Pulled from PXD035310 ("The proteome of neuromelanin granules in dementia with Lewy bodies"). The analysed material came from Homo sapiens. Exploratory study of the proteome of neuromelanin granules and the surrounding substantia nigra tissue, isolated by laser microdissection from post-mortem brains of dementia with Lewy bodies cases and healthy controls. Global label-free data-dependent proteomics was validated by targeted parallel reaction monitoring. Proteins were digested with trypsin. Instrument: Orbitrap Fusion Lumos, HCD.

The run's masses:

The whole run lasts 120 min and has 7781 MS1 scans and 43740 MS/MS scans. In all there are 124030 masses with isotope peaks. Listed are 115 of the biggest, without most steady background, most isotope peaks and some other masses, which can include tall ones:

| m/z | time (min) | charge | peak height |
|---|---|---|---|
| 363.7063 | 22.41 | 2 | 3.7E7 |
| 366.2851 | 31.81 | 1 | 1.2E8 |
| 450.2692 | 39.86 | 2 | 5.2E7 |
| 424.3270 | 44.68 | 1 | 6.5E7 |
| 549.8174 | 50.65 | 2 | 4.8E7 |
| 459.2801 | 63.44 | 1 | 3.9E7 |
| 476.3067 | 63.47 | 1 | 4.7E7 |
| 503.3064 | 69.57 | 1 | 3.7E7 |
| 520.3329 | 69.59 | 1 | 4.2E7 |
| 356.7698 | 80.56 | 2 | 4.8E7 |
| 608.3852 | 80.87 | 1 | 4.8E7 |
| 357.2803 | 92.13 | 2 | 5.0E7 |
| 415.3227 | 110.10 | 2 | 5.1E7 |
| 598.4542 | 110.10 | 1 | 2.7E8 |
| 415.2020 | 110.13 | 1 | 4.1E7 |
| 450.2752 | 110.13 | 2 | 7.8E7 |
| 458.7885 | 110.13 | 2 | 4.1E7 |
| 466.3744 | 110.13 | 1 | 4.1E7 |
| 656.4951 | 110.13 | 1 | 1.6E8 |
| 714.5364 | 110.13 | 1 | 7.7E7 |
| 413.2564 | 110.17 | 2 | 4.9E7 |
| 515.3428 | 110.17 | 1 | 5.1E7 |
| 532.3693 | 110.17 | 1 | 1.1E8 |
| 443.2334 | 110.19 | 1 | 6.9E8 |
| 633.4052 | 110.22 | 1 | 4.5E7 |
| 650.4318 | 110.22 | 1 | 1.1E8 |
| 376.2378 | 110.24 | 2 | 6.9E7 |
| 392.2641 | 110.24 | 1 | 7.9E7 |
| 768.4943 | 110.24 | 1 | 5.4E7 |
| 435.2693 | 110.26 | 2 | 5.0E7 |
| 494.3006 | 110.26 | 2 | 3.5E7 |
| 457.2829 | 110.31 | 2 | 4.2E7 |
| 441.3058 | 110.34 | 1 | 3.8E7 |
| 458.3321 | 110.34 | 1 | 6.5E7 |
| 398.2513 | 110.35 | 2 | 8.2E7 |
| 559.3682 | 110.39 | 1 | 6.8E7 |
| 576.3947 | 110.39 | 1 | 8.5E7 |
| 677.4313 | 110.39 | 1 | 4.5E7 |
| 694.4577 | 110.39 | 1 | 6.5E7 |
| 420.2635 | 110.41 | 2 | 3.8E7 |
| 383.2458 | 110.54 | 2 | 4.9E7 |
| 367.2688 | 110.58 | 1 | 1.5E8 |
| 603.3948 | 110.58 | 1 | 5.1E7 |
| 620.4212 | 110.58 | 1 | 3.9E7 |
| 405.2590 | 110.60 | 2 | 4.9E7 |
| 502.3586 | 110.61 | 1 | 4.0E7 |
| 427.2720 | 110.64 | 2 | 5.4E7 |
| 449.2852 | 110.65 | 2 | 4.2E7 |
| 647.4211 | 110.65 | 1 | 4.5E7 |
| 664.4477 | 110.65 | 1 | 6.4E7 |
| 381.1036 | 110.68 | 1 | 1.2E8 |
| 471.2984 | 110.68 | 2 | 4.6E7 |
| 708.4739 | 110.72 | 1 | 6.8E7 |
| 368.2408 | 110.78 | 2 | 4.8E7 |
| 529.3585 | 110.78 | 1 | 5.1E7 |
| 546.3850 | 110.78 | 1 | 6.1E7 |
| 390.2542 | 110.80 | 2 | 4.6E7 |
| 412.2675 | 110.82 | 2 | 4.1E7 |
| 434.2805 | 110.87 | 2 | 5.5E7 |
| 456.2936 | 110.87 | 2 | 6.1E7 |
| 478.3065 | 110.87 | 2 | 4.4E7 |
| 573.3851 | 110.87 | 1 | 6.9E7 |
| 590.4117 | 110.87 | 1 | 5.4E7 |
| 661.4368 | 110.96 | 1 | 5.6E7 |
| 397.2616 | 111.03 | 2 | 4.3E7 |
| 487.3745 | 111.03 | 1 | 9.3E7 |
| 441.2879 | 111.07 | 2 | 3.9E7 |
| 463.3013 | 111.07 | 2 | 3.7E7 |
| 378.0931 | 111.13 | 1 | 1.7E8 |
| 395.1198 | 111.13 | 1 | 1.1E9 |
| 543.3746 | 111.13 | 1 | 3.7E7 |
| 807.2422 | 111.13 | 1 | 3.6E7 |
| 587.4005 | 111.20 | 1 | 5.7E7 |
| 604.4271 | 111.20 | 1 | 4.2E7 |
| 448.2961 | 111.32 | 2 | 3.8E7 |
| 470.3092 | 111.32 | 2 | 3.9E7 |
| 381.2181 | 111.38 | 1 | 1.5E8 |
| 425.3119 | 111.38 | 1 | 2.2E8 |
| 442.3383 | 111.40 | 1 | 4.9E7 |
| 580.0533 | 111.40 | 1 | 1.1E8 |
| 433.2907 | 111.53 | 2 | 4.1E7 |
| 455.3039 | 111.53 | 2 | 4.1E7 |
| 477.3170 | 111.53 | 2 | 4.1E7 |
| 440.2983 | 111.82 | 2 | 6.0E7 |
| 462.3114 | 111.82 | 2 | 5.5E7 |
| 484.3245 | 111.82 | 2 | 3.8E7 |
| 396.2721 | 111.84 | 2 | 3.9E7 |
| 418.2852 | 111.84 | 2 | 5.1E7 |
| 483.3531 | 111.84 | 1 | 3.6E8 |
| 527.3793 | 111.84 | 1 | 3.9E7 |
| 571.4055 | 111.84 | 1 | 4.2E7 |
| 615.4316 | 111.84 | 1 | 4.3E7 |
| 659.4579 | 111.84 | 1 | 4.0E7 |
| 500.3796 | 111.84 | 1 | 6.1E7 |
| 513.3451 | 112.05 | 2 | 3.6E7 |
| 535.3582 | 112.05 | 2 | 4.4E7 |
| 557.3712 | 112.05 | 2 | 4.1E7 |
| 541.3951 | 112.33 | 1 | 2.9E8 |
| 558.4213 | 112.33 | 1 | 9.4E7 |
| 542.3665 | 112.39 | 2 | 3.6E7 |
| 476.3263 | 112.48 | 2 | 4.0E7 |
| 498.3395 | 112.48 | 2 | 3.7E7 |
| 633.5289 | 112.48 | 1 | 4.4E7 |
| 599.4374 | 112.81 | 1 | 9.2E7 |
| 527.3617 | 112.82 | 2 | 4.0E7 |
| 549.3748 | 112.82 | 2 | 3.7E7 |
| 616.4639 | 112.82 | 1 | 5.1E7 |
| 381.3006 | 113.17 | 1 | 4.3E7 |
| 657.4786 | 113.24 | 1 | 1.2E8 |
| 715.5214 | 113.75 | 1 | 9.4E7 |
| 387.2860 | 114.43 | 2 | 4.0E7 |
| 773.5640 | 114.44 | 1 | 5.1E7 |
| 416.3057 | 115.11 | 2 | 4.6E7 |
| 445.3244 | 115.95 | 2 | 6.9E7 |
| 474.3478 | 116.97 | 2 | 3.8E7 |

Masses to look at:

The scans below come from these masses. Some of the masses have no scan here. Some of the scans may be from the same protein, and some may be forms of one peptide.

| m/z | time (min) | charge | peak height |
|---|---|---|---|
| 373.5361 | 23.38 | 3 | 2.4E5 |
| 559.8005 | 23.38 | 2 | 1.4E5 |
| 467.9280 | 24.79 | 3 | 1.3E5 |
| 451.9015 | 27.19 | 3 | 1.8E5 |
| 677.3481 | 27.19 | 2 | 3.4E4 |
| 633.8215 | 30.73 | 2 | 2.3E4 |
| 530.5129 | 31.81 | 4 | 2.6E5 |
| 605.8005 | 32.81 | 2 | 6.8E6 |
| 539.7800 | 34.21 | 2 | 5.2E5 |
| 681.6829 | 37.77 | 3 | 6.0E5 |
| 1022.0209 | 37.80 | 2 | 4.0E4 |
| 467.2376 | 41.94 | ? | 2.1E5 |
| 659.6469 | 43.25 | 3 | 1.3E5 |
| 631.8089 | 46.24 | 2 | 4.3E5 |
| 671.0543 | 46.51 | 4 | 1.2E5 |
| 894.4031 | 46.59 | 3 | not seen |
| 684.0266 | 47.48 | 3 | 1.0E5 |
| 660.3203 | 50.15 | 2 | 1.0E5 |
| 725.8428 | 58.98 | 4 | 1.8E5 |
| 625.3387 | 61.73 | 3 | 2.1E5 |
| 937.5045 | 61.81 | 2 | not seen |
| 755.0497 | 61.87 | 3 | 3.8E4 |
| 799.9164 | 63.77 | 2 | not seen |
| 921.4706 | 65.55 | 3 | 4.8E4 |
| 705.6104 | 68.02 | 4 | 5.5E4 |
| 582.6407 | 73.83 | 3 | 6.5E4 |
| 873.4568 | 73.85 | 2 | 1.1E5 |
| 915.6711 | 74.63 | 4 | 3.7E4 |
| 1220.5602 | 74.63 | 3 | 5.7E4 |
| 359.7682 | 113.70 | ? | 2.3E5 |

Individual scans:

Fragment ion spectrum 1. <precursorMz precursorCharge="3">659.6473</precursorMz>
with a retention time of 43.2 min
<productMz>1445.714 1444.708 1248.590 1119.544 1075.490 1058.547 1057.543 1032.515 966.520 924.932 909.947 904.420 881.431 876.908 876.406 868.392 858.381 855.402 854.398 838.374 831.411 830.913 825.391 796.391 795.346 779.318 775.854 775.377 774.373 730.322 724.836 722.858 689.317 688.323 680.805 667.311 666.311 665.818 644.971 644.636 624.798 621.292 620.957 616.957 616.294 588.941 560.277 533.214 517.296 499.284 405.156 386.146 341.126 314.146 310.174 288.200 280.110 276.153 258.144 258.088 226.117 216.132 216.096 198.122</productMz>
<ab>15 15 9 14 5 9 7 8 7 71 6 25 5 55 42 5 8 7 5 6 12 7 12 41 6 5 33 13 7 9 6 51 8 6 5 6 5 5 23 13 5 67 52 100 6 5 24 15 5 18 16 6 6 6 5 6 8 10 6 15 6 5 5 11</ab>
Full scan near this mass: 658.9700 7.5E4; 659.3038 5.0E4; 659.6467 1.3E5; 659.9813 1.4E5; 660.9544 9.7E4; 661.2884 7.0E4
Possible identities:
  (+57.02)-APC(+57.02)FPVESKEEEQIEK 80%
Source protein: Microtubule-associated protein 2 (MAP2, P11137), if the peptide is right
Peak identities: 198.122: a2 | 216.132: SK internal | 226.117: b2 | 258.088: PC(+57.02) internal | 258.144: y2-H2O | 276.153: y2 | 386.146: b3 | 405.156: PC(+57.02)F internal | 499.284: y4-H2O | 517.296: y4 | 533.214: b4 | 560.277: y9^2 | 616.957: y15^3 | 624.798: y10^2 | 665.818: y11-NH3^2 | 722.858: y12^2 | 730.322: PC(+57.02)FPVE internal | 775.377: y6 | 796.391: y13^2 | 858.381: b7 | 876.406: y14^2 | 876.908: y14^2 M+1 | 904.420: y7 | 924.932: y15^2 | 1032.515: y8 | 1119.544: y9 | 1248.590: y10 | 1444.708: y12 | 1445.714: y12 M+1

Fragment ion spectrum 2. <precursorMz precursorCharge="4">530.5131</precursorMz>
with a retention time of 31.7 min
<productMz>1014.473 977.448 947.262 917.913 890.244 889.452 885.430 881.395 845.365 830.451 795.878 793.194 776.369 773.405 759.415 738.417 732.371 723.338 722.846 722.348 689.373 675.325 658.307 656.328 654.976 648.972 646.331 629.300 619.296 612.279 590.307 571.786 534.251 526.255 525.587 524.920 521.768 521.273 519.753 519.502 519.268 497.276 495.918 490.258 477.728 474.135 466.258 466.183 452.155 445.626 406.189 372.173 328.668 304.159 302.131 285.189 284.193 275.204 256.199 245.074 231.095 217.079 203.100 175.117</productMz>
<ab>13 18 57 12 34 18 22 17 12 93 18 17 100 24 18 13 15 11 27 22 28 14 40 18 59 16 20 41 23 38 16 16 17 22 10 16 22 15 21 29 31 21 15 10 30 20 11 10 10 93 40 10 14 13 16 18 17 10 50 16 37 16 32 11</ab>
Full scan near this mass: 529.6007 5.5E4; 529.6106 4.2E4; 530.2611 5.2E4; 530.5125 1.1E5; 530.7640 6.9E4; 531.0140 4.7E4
Possible identities:
  VK(+57.02)DEFSVDKEASAHISGDK 55%
  (+57.02)-VKDEFSVDKEASAHISGDK 15%
The fragments leave the site open.
Source protein: Microtubule-associated protein 2 (MAP2, P11137), if the peptide is right
Peak identities for the first candidate: 285.189: b2 | 302.131: y3-NH3 | 328.668: y6^2 | 406.189: y4 | 519.268: y5 | 526.255: p-NH3^4 | 534.251: b14^3 | 571.786: y11^2 | 612.279: y17^3 | 629.300: y12^2 | 656.328: y6 | 658.307: b18^3 | 722.348: y14^2 | 722.846: y14^2 M+1 | 723.338: b13-H2O^2 | 795.878: y15^2 | 885.430: y9 | 917.913: y17^2 | 977.448: b8 | 1014.473: y10

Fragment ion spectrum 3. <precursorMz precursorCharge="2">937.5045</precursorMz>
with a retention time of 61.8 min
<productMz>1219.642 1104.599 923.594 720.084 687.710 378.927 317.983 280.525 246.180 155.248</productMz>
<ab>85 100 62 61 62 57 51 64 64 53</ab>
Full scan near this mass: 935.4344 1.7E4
Possible identities:
  KVEQGLDFAVQGQLDVK 60%
Source protein: Microtubule-associated protein 2 (MAP2, P11137), if the peptide is right
Peak identities: 246.180: y2 | 1104.599: y10 | 1219.642: y11

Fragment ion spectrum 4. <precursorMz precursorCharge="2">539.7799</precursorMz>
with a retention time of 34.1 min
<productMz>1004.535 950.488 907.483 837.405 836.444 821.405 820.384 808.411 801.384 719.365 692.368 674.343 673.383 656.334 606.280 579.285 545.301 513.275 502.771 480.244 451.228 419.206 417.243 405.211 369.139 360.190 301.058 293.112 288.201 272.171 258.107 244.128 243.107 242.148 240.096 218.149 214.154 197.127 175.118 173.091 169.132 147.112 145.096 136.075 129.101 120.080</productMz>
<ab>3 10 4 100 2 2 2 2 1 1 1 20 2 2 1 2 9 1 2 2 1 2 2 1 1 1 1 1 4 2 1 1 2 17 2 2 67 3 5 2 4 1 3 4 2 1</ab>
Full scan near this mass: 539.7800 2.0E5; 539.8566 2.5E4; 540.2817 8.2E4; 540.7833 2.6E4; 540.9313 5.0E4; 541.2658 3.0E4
Possible identities:
  QLKEEFER 80%
Source protein: GRIP and coiled-coil domain-containing protein 1 (GCC1, Q96CN9), if the peptide is right
Peak identities: 120.080: F immonium | 175.118: y1 | 214.154: a2 | 242.148: b2 | 419.206: y6^2 | 451.228: y3 | 820.384: y6-NH3 | 837.405: y6 | 950.488: y7
Another precursor seems to contribute: TAAYVNAIEK, 2+, precursor 540.29. Ions: 147.112: y1 | 173.091: b2 | 244.128: b3 | 673.383: y6 | 836.444: y7 | 907.483: y8

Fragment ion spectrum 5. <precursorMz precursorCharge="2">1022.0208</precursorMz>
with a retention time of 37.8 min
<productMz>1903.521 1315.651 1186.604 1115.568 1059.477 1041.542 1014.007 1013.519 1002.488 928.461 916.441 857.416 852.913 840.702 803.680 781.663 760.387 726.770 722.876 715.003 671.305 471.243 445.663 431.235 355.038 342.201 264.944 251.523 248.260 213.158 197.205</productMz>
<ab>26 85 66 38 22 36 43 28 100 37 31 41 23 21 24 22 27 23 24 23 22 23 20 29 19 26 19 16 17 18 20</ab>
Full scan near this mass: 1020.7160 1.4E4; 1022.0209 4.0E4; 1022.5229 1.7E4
Possible identities:
  VLEEEKEAINQETVQQR 99%
Source protein: Microtubule-associated protein 2 (MAP2, P11137)
Peak identities: 213.158: b2 | 342.201: b3 | 431.235: y3 | 471.243: b4 | 760.387: y6 | 857.416: b7 | 928.461: b8 | 1002.488: y8 | 1013.519: p-NH3^2 | 1041.542: b9 | 1115.568: y9 | 1186.604: y10 | 1315.651: y11

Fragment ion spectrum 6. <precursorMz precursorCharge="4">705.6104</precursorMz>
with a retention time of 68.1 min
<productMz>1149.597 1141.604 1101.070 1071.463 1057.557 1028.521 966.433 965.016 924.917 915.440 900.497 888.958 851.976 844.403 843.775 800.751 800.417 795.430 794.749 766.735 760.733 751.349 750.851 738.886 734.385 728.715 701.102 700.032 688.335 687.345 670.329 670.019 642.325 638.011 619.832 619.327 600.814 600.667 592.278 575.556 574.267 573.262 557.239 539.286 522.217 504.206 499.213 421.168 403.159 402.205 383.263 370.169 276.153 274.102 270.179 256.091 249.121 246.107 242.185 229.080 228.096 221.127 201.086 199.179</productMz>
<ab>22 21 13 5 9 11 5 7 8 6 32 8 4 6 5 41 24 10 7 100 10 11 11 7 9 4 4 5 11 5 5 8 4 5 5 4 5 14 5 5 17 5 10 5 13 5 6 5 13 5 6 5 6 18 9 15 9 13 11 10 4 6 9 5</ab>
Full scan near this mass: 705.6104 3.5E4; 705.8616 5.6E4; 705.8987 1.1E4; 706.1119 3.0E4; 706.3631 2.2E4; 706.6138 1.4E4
Possible identities:
  (+57.02)-DTFTPSGQEPILTEKETELKLEEK 35%
Source protein: Microtubule-associated protein 2 (MAP2, P11137), if the peptide is right
Peak identities: 221.127: TF-CO internal | 242.185: LK internal | 246.107: a2 | 249.121: TF internal | 256.091: b2-H2O | 274.102: b2 | 276.153: y2 | 370.169: PSGQ internal | 403.159: b3-H2O | 421.168: b3 | 499.213: PSGQE internal | 504.206: b4-H2O | 522.217: b4 | 600.667: y15^3 | 701.102: p-H2O^4 | 734.385: y19^3 | 738.886: y12^2 | 766.735: y20^3 | 795.430: y13^2 | 800.417: y21^3 | 800.751: y21^3 M+1 | 851.976: y14^2 | 900.497: y15^2 | 965.016: y16^2 | 1057.557: y18^2 | 1101.070: y19^2 | 1149.597: y20^2

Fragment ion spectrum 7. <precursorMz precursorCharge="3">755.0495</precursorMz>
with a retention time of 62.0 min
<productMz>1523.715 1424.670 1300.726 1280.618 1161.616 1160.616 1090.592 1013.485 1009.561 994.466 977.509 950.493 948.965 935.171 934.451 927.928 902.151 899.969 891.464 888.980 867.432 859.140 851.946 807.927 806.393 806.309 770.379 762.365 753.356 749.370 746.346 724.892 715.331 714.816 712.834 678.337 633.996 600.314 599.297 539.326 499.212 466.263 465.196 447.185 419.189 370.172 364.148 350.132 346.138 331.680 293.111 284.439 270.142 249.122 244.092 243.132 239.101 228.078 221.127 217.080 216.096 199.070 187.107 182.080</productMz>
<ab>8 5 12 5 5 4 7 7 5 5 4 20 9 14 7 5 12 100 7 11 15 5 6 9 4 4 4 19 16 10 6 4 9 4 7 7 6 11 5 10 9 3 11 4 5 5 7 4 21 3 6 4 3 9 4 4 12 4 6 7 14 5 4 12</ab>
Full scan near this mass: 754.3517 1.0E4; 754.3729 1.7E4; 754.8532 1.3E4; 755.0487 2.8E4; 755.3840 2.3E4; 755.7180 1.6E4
Possible identities:
  DTFTPSGQEPILTEKETELK 90%
Source protein: Microtubule-associated protein 2 (MAP2, P11137)
Peak identities: 199.070: b2-H2O | 217.080: b2 | 346.138: b3-H2O | 364.148: b3 | 370.172: PSGQ internal | 447.185: b4-H2O | 465.196: b4 | 499.212: PSGQE internal | 633.996: y17^3 | 749.370: p-NH3^3 | 807.927: y14^2 | 891.464: y16-NH3^2 | 899.969: y16^2 | 950.493: y17^2 | 977.509: y8 | 1090.592: y9 | 1300.726: y11

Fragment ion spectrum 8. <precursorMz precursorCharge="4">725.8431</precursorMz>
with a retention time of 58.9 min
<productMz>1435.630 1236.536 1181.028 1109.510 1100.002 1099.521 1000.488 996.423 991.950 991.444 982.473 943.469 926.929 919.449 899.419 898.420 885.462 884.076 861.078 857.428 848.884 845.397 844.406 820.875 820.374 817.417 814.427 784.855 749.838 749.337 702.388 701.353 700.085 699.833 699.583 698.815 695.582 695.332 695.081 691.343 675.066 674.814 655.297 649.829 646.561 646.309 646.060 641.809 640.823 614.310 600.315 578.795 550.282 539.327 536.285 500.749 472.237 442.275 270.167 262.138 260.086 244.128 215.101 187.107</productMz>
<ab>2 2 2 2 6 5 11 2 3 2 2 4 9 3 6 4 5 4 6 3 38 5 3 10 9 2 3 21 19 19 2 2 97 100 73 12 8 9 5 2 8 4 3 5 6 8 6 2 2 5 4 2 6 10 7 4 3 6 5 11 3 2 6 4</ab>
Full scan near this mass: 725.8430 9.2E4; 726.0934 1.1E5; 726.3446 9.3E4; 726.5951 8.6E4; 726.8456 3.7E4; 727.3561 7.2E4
Possible identities: not identified

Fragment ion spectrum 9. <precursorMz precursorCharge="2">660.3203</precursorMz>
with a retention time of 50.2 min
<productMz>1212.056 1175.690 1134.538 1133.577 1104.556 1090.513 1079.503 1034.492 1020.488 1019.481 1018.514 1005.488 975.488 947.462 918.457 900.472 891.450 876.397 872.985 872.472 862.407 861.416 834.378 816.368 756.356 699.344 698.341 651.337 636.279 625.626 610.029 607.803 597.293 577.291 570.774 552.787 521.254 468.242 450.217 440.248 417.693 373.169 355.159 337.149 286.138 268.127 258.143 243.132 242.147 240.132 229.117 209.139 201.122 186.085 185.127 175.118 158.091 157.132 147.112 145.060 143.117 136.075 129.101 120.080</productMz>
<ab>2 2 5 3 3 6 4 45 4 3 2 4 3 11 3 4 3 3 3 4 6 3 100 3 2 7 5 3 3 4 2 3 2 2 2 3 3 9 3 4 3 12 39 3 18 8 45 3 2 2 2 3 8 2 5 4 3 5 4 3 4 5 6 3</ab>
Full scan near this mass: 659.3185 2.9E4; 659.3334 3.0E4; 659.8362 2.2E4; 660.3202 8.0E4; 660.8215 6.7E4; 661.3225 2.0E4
Possible identities:
  (+57.02)-DLSIPTDASSEK 60%
  D(+57.02)LSIPTDASSEK 10%
The fragments leave the site open.
Source protein: Microtubule-associated protein 2 (MAP2, P11137), if the peptide is right
Peak identities for the first candidate: 129.101: y1-H2O | 145.060: a1 | 147.112: y1 | 201.122: LS internal | 258.143: a2 | 268.127: b2-H2O | 286.138: b2 | 355.159: b3-H2O | 373.169: b3 | 417.693: y8^2 | 450.217: y4 | 468.242: b4-H2O | 521.254: y5 | 636.279: y6 | 816.368: y8-H2O | 834.378: y8 | 947.462: y9 | 1034.492: y10

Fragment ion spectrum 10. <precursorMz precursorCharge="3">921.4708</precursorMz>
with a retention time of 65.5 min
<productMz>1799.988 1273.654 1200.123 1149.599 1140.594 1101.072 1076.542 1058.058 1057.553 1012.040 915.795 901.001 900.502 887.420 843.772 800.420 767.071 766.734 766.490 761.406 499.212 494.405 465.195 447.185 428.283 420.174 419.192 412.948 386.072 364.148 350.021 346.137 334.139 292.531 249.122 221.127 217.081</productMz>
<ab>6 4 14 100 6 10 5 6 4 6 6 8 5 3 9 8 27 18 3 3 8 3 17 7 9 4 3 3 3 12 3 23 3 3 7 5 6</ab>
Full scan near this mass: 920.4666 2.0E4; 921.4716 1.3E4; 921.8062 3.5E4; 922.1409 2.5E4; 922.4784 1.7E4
Relative to scan 7, the neutral mass is about 499.26 Da heavier. Recurring here: that scan's b2, b3 and b4. Shifted by that mass, divided by the ion's charge: scan 7's y11 to 1799.988 (y15 here), y14^2 to 1057.553 (y18^2 here), y16^2 to 1149.599 (y20^2 here), y17^2 to 1200.123 (y21^2 here), y17^3 to 800.420 (y21^3 here).
Possible identities:
  DTFTPSGQEPILTEKETELKLEEK 90%
Source protein: Microtubule-associated protein 2 (MAP2, P11137)
Peak identities: 217.081: b2 | 221.127: TF-CO internal | 249.122: TF internal | 346.137: b3-H2O | 364.148: b3 | 447.185: b4-H2O | 465.195: b4 | 499.212: PSGQE internal | 800.420: y21^3 | 887.420: b16^2 | 900.502: y15^2 | 901.001: y15^2 M+1 | 915.795: p-NH3^3 | 1057.553: y18^2 | 1058.058: y18^2 M+1 | 1101.072: y19^2 | 1140.594: y20-H2O^2 | 1149.599: y20^2 | 1200.123: y21^2 | 1273.654: y22^2 | 1799.988: y15

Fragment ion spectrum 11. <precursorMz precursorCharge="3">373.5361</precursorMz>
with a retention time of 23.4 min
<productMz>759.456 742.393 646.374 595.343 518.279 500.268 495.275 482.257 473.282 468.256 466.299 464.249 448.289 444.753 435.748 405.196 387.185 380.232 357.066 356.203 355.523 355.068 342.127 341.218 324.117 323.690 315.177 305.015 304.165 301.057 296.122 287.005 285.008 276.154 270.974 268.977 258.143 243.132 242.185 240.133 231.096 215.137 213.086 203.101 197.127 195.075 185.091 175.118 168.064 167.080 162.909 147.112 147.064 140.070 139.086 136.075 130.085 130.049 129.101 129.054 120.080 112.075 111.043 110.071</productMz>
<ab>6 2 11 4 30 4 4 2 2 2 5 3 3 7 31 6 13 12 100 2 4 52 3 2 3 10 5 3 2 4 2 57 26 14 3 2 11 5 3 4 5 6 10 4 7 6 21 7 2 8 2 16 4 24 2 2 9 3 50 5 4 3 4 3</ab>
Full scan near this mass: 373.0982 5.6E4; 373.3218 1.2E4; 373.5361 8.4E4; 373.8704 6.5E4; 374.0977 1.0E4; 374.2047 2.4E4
Possible identities:
  ETELKLEEK 99%
Source protein: Microtubule-associated protein 2 (MAP2, P11137)
Peak identities: 129.101: y1-H2O | 130.085: y1-NH3 | 147.112: y1 | 203.101: y3^2 | 213.086: b2-H2O | 231.096: b2 | 258.143: y2-H2O | 276.154: y2 | 315.177: y5-NH3^2 | 323.690: y5^2 | 342.127: b3-H2O | 380.232: y6^2 | 387.185: y3-H2O | 405.196: y3 | 435.748: y7-H2O^2 | 444.753: y7^2 | 495.275: y8^2 | 500.268: y4-H2O | 518.279: y4 | 646.374: y5 | 759.456: y6

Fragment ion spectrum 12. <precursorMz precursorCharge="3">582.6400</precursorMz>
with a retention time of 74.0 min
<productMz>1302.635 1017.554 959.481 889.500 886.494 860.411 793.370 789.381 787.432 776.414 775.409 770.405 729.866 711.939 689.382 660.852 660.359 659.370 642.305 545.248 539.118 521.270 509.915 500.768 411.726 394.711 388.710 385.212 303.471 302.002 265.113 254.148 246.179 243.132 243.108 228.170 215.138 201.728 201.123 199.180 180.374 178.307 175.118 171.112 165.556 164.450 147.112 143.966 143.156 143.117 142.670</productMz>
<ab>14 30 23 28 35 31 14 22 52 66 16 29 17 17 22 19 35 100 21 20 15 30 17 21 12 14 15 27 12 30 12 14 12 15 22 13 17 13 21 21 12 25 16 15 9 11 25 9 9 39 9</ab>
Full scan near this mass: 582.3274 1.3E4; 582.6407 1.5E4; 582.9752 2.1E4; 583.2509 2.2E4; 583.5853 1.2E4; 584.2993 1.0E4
Possible identities:
  VEQGLDFAVQGQLDVK 90%
Source protein: Microtubule-associated protein 2 (MAP2, P11137)
Peak identities: 147.112: y1 | 201.123: a2 | 228.170: y2-H2O | 246.179: y2 | 385.212: y7-H2O^2 | 642.305: b6 | 659.370: y6 | 770.405: y7-NH3 | 787.432: y7 | 789.381: b7 | 860.411: b8 | 886.494: y8 | 959.481: b9

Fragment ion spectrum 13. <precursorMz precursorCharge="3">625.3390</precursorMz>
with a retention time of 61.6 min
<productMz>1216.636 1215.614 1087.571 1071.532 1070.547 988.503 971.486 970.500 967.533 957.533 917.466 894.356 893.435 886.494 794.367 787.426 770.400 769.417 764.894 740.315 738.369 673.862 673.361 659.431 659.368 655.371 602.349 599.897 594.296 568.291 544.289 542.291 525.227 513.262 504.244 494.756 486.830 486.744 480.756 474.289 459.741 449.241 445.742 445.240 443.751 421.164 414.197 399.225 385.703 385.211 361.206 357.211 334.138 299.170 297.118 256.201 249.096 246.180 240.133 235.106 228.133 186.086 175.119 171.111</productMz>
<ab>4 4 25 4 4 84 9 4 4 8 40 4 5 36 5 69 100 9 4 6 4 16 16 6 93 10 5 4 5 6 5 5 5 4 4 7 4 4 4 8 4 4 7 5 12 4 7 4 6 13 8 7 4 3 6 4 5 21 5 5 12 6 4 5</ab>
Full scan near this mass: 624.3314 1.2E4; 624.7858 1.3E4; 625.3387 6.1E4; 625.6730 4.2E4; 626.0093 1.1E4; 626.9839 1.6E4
Compared with scan 12, the neutral mass is about 128.10 Da heavier. Recurring here: scan 12's y2, y6, y7 and y8. Moved by the same mass: scan 12's b6 to 770.400 (b7 here), b7 to 917.466 (b8 here), b8 to 988.503 (b9 here), b9 to 1087.571 (b10 here).
Possible identities:
  KVEQGLDFAVQGQLDVK 99%
Source protein: Microtubule-associated protein 2 (MAP2, P11137)
Peak identities: 171.111: GL internal | 186.086: QG internal | 228.133: VQ internal | 246.180: y2 | 299.170: QGL internal | 334.138: DFA internal | 357.211: b3 | 361.206: y3 | 385.211: y7-H2O^2 | 385.703: b7^2 | 414.197: VEQG internal | 443.751: y8^2 | 474.289: y4 | 494.756: b9^2 | 542.291: b5 | 544.289: b10^2 | 602.349: y5 | 655.371: b6 | 659.368: y6 | 769.417: y7-H2O | 770.400: b7 | 787.426: y7 | 886.494: y8 | 917.466: b8 | 957.533: y9 | 970.500: b9-H2O | 971.486: b9-NH3 | 988.503: b9 | 1070.547: b10-NH3 | 1087.571: b10

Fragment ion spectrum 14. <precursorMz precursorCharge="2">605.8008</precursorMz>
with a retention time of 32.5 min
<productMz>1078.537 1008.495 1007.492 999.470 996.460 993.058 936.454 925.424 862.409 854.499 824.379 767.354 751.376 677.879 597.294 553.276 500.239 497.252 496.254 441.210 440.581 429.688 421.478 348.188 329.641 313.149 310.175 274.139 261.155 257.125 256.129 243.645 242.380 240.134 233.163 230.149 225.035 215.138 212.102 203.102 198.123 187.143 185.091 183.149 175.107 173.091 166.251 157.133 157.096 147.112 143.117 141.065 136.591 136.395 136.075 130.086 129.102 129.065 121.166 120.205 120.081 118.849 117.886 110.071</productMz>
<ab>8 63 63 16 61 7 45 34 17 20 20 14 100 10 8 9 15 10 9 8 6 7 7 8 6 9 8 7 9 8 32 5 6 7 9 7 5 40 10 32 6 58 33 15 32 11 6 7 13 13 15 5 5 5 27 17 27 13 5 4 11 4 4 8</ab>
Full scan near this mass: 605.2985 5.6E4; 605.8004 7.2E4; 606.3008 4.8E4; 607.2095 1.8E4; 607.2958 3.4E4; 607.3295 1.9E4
Possible identities:
  TLATGYEVDGGK 98%
Source protein: DmX-like protein 2 (DMXL2, Q8TDJ6)
Peak identities: 129.102: y1-H2O | 130.086: y1-NH3 | 136.075: Y immonium | 147.112: y1 | 187.143: a2 | 215.138: b2 | 261.155: y3 | 767.354: y7 | 824.379: y8 | 925.424: y9 | 996.460: y10
Another precursor seems to contribute: TTAGQPTGWYK, 2+, precursor 605.30. Ions: 203.102: b2 | 274.139: b3 | 310.175: y2 | 496.254: y3 | 553.276: y4 | 751.376: y6 | 936.454: y8 | 1007.492: y9

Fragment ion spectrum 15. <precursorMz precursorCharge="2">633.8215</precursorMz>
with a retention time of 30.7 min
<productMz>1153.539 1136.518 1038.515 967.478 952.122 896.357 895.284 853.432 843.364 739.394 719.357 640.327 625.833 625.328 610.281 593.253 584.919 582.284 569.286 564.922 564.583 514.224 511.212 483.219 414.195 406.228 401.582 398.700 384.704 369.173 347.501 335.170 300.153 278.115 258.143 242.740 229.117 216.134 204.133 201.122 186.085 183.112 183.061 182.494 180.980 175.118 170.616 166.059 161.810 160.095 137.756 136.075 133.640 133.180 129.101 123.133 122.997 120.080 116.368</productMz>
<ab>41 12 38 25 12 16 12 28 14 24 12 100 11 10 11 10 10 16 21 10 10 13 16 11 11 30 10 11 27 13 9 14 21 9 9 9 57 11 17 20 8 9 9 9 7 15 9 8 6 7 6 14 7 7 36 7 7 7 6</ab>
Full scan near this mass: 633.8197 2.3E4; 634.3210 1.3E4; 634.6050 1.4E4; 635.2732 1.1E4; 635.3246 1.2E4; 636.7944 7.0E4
Possible identities:
  IDANNVAYTTGK 99%
Source protein: Gamma-butyrobetaine dioxygenase (BBOX1, O75936)
Peak identities: 129.101: y1-H2O | 136.075: Y immonium | 186.085: AN internal | 201.122: a2 | 204.133: y2 | 229.117: b2 | 300.153: b3 | 406.228: y4 | 414.195: b4 | 511.212: b5-NH3 | 569.286: y5 | 610.281: b6-NH3 | 640.327: y6 | 739.394: y7 | 853.432: y8 | 967.478: y9 | 1038.515: y10 | 1136.518: y11-NH3 | 1153.539: y11

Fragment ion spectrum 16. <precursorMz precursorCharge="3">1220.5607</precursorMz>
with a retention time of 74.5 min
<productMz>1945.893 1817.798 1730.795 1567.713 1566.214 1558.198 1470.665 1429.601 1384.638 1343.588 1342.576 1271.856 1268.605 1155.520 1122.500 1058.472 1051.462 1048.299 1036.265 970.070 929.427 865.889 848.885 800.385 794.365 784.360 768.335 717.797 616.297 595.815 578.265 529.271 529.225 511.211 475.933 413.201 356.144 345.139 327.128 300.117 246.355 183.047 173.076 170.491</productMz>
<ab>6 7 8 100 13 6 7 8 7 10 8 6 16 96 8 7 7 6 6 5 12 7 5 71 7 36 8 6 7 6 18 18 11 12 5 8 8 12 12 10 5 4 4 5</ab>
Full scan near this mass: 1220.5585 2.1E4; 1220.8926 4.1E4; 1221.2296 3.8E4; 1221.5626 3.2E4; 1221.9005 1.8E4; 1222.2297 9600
Possible identities:
  ESQPSPPAQEAGYSTLAQSYPSDLPEEPSSPQER 99%
Source protein: Microtubule-associated protein 2 (MAP2, P11137)
Peak identities: 300.117: PSD internal | 327.128: b3-H2O | 345.139: b3 | 356.144: PEE internal | 413.201: PSDL internal | 511.211: b5-H2O | 529.225: b5 | 529.271: y4 | 578.265: y10^2 | 616.297: y5 | 784.360: y14^2 | 794.365: b8 | 800.385: y7 | 865.889: y15^2 | 929.427: y8 | 1051.462: b10 | 1058.472: y9 | 1122.500: b11 | 1155.520: y10 | 1268.605: y11 | 1342.576: b13 | 1343.588: b13 M+1 | 1429.601: b14 | 1470.665: y13 | 1566.214: y29^2 | 1567.713: y14 | 1730.795: y15 | 1817.798: y16

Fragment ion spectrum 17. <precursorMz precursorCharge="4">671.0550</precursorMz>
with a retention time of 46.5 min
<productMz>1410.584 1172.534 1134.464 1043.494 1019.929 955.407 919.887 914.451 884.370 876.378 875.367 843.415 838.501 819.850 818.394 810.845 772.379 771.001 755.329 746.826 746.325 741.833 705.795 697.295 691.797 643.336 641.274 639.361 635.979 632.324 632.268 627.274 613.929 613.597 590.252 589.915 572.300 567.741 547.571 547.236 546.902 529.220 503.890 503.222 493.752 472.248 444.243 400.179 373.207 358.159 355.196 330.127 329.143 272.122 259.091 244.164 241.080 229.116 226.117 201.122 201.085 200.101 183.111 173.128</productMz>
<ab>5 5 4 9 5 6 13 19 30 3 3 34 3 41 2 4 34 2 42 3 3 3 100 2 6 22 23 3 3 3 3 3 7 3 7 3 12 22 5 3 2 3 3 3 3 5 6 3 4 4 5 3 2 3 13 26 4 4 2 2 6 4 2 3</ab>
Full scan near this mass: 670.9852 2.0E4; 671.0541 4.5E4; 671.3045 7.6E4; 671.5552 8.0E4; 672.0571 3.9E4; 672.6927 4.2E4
Possible identities:
  RPSPH(+57.02)DEEEFEVEEAAEAQAEPK 35%
  (+57.02)-RPSPHDEEEFEVEEAAEAQAEPK 20%
The fragments leave the site open.
Source protein: Microtubule-associated protein 2 (MAP2, P11137), if the peptide is right
Peak identities for the first candidate: 200.101: AQ internal | 201.085: EA internal | 201.122: EV-CO internal | 229.116: EV internal | 241.080: EE-H2O internal | 244.164: y2 | 259.091: EE internal | 272.122: EAA internal | 329.143: EAQ internal | 330.127: EEA internal | 355.196: y3-H2O | 358.159: EVE internal | 373.207: y3 | 400.179: AEAQ internal | 444.243: y4 | 503.222: b8^2 | 503.890: b12^3 | 546.902: b13^3 | 547.236: b13^3 M+1 | 547.571: b13^3 M+2 | 567.741: b9^2 | 572.300: y5 | 589.915: b14^3 | 613.597: b15^3 | 632.268: b10-H2O^2 | 632.324: b5 | 641.274: b10^2 | 643.336: y6 | 705.795: b11^2 | 746.325: b12-H2O^2 | 746.826: b12-H2O^2 M+1 | 755.329: b12^2 | 772.379: y7 | 810.845: b13-H2O^2 | 819.850: b13^2 | 843.415: y8 | 875.367: b14-H2O^2 | 884.370: b14^2 | 914.451: y9 | 919.887: b15^2 | 955.407: b16^2 | 1019.929: b17^2 | 1043.494: y10 | 1134.464: b9 | 1172.534: y11 | 1410.584: b11

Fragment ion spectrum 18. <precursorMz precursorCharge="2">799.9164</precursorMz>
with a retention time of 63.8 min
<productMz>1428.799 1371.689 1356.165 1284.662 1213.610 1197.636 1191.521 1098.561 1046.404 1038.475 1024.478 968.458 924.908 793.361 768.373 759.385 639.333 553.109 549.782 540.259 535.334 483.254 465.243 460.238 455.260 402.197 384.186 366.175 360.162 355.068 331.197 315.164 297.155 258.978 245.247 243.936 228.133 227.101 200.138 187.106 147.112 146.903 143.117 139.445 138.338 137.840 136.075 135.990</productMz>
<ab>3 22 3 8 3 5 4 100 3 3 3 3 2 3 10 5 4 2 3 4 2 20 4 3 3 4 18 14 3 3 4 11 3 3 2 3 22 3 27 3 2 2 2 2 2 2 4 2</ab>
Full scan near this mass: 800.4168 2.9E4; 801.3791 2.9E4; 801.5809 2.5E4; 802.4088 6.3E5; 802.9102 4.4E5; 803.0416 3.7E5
Possible identities:
  (+57.02)-GLSSVPEIAEVEPSK 70%
Source protein: Microtubule-associated protein 2 (MAP2, P11137), if the peptide is right
Peak identities: 147.112: y1 | 187.106: SV internal | 200.138: a2 | 227.101: PE internal | 228.133: b2 | 297.155: b3-H2O | 315.164: b3 | 331.197: y3 | 384.186: b4-H2O | 402.197: b4 | 460.238: y4 | 483.254: b5-H2O | 549.782: y10^2 | 639.333: PEIAEV internal | 759.385: y7 | 1098.561: y10 | 1197.636: y11 | 1284.662: y12 | 1371.689: y13

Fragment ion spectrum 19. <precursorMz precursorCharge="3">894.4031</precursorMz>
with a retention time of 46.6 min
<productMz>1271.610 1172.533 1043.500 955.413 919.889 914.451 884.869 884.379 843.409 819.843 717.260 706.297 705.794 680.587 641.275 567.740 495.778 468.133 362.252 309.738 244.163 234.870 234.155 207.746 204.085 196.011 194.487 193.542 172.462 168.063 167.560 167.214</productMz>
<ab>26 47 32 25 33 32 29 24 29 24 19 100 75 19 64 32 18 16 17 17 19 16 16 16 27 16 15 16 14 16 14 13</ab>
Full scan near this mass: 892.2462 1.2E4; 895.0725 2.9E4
Possible identities: no peptide assigned

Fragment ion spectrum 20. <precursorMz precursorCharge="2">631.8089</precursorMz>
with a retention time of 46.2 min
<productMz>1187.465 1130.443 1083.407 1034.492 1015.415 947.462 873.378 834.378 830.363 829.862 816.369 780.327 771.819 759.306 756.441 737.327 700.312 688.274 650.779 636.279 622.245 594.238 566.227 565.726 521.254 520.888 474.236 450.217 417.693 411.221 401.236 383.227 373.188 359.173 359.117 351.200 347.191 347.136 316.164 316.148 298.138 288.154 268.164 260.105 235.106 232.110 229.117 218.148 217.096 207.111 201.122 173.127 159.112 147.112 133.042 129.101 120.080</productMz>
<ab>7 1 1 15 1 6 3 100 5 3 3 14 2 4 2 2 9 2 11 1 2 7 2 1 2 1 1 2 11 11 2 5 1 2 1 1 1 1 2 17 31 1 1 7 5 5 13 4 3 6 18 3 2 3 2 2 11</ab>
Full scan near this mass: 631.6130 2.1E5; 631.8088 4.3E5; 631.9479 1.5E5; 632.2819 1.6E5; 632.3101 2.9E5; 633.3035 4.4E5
Possible identities:
  DLSIPTDASSEK 99%
Source protein: Microtubule-associated protein 2 (MAP2, P11137)
Peak identities: 129.101: y1-H2O | 147.112: y1 | 201.122: a2 | 229.117: b2 | 288.154: a3 | 298.138: b3-H2O | 316.148: b3 | 411.221: b4-H2O | 417.693: y8^2 | 450.217: y4 | 474.236: y9^2 | 521.254: y5 | 636.279: y6 | 737.327: y7 | 816.369: y8-H2O | 834.378: y8 | 947.462: y9 | 1034.492: y10
Another precursor seems to contribute: FSVC(+57.02)VLGDQQHC(+57.02)DEAK, 3+, precursor 631.61. Ions: 218.148: y2 | 235.106: b2 | 347.191: y3 | 622.245: y5 | 759.306: y6 | 1015.415: y8 | 1130.443: y9 | 1187.465: y10

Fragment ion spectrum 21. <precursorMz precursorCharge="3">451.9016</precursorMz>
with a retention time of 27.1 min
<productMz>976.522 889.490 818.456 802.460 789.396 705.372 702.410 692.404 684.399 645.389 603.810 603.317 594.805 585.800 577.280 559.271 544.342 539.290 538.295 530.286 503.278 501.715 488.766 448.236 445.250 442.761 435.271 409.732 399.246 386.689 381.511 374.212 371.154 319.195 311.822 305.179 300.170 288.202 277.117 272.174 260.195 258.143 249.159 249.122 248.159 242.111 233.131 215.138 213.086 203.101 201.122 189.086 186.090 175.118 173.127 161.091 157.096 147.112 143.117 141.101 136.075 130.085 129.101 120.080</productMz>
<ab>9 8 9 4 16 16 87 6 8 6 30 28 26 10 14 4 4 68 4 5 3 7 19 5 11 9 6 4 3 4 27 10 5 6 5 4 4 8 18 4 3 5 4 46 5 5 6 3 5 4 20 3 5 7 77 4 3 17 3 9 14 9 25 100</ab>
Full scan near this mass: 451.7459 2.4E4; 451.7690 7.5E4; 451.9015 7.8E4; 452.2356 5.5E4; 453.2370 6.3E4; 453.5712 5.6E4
Possible identities:
  FETSALKEEATK 99%
Source protein: Microtubule-associated protein 2 (MAP2, P11137)
Peak identities: 120.080: F immonium | 129.101: y1-H2O | 130.085: y1-NH3 | 147.112: y1 | 161.091: TS-CO internal | 189.086: TS internal | 248.159: y2 | 249.122: a2 | 258.143: KE internal | 277.117: b2 | 319.195: y3 | 409.732: y7^2 | 445.250: y8^2 | 448.236: y4 | 488.766: y9^2 | 530.286: y10-H2O^2 | 539.290: y10^2 | 559.271: y5-H2O | 577.280: y5 | 594.805: y11-H2O^2 | 603.810: y11^2 | 705.372: y6 | 818.456: y7 | 889.490: y8 | 976.522: y9

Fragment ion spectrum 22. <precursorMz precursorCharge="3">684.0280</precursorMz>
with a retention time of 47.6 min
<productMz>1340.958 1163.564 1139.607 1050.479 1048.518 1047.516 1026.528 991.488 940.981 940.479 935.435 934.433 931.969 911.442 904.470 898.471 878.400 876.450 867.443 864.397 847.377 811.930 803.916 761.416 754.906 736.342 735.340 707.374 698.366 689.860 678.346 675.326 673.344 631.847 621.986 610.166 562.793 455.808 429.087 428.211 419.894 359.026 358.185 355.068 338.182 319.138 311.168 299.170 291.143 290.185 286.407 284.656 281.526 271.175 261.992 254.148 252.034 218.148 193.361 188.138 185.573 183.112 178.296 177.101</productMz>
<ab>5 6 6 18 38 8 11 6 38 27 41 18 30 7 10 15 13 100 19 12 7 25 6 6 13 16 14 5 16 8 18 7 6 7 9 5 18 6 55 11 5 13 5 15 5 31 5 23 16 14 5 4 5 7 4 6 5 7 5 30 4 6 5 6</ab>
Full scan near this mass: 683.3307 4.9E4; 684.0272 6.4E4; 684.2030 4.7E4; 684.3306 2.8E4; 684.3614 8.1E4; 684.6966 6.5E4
Possible identities:
  (+57.02)-LQENLQQLQHSTNQLAK 80%
Source protein: Syntaxin-12 (STX12, Q86Y82), if the peptide is right
Peak identities: 218.148: y2 | 271.175: a2 | 299.170: b2 | 428.211: b3 | 678.346: p-NH3^3 | 689.860: y12-NH3^2 | 698.366: y12^2 | 754.906: y13^2 | 761.416: y7 | 811.930: y14^2 | 867.443: y15-H2O^2 | 876.450: y15^2 | 898.471: y8 | 931.969: y16-NH3^2 | 940.479: y16^2 | 940.981: y16^2 M+1 | 1026.528: y9 | 1139.607: y10

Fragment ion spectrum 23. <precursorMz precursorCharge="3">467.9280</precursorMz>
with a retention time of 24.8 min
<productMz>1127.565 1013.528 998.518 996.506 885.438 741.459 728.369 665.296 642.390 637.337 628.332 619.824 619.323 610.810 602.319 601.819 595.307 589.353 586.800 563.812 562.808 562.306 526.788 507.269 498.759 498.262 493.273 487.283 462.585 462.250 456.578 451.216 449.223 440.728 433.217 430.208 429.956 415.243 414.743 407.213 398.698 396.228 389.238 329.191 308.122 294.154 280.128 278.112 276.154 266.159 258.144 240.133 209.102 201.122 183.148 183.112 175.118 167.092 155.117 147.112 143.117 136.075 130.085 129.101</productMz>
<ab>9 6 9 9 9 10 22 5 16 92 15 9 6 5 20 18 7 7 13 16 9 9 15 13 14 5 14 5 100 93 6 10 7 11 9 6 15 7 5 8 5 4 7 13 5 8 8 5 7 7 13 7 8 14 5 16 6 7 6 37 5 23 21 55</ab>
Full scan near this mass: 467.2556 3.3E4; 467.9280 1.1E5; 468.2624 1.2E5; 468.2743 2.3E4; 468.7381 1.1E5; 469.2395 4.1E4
Possible identities:
  KANDRLDTVLEK 99%
Source protein: Microtubule-associated protein 2 (MAP2, P11137)
Peak identities: 129.101: y1-H2O | 130.085: y1-NH3 | 147.112: y1 | 183.112: b2-NH3 | 201.122: TV internal | 258.144: y2-H2O | 276.154: y2 | 389.238: y3 | 398.698: b7-NH3^2 | 407.213: b7^2 | 449.223: b8-NH3^2 | 462.250: p-NH3^3 | 462.585: p-NH3^3 M+1 | 487.283: y8^2 | 498.262: b9-H2O^2 | 498.759: b9-NH3^2 | 507.269: b9^2 | 563.812: b10^2 | 589.353: y5 | 601.819: y10^2 | 602.319: y10^2 M+1 | 619.323: b11-H2O^2 | 619.824: b11-NH3^2 | 628.332: b11^2 | 637.337: y11^2 | 996.506: b9-NH3 | 1013.528: b9

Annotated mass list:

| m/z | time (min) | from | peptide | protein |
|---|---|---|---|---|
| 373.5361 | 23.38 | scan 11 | ETELKLEEK | MAP2 |
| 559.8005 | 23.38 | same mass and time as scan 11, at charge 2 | ETELKLEEK | MAP2 |
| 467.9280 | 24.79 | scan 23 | KANDRLDTVLEK | MAP2 |
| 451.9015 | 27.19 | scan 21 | FETSALKEEATK | MAP2 |
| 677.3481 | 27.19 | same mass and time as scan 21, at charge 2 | FETSALKEEATK | MAP2 |
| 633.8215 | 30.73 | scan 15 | IDANNVAYTTGK | BBOX1 |
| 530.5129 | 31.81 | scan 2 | VK(+57.02)DEFSVDKEASAHISGDK (uncertain) | MAP2, if the peptide is right |
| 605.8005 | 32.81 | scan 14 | TLATGYEVDGGK | DMXL2 |
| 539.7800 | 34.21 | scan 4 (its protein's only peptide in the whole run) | QLKEEFER (uncertain) | GCC1, if the peptide is right (rests on one peptide) |
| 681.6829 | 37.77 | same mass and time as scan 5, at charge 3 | VLEEEKEAINQETVQQR | MAP2 |
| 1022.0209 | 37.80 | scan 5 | VLEEEKEAINQETVQQR | MAP2 |
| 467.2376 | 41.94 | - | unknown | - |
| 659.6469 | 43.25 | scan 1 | (+57.02)-APC(+57.02)FPVESKEEEQIEK (uncertain) | MAP2, if the peptide is right |
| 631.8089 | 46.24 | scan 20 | DLSIPTDASSEK | MAP2 |
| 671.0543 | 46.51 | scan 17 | RPSPH(+57.02)DEEEFEVEEAAEAQAEPK (only a guess) | MAP2, if the peptide is right |
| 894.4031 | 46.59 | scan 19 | unknown | - |
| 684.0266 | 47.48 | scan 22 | (+57.02)-LQENLQQLQHSTNQLAK (uncertain) | STX12, if the peptide is right |
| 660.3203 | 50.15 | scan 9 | (+57.02)-DLSIPTDASSEK (uncertain) | MAP2, if the peptide is right |
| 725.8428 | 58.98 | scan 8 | unknown | - |
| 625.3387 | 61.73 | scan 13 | KVEQGLDFAVQGQLDVK | MAP2 |
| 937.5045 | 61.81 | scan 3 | KVEQGLDFAVQGQLDVK (uncertain) | MAP2, if the peptide is right |
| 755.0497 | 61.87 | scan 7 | DTFTPSGQEPILTEKETELK | MAP2 |
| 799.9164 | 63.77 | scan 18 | (+57.02)-GLSSVPEIAEVEPSK (uncertain) | MAP2, if the peptide is right |
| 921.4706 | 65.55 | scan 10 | DTFTPSGQEPILTEKETELKLEEK | MAP2 |
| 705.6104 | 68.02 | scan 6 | (+57.02)-DTFTPSGQEPILTEKETELKLEEK (only a guess) | MAP2, if the peptide is right |
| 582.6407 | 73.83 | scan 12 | VEQGLDFAVQGQLDVK | MAP2 |
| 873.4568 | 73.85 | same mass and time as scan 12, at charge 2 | VEQGLDFAVQGQLDVK | MAP2 |
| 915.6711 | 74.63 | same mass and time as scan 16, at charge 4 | ESQPSPPAQEAGYSTLAQSYPSDLPEEPSSPQER | MAP2 |
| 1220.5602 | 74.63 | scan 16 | ESQPSPPAQEAGYSTLAQSYPSDLPEEPSSPQER | MAP2 |
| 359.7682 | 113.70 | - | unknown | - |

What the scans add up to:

- Scans 5, 7, 10, 11, 12, 13, 16, 20, 21 and 23: 10 peptides of Microtubule-associated protein 2 (MAP2, P11137). These scans cover residues 407-447, 573-584, 625-658, 955-966, 1003-1014 and 1033-1049 of its 1827 residues. Scans 1, 2, 3, 6, 9, 17 and 18 may belong here too.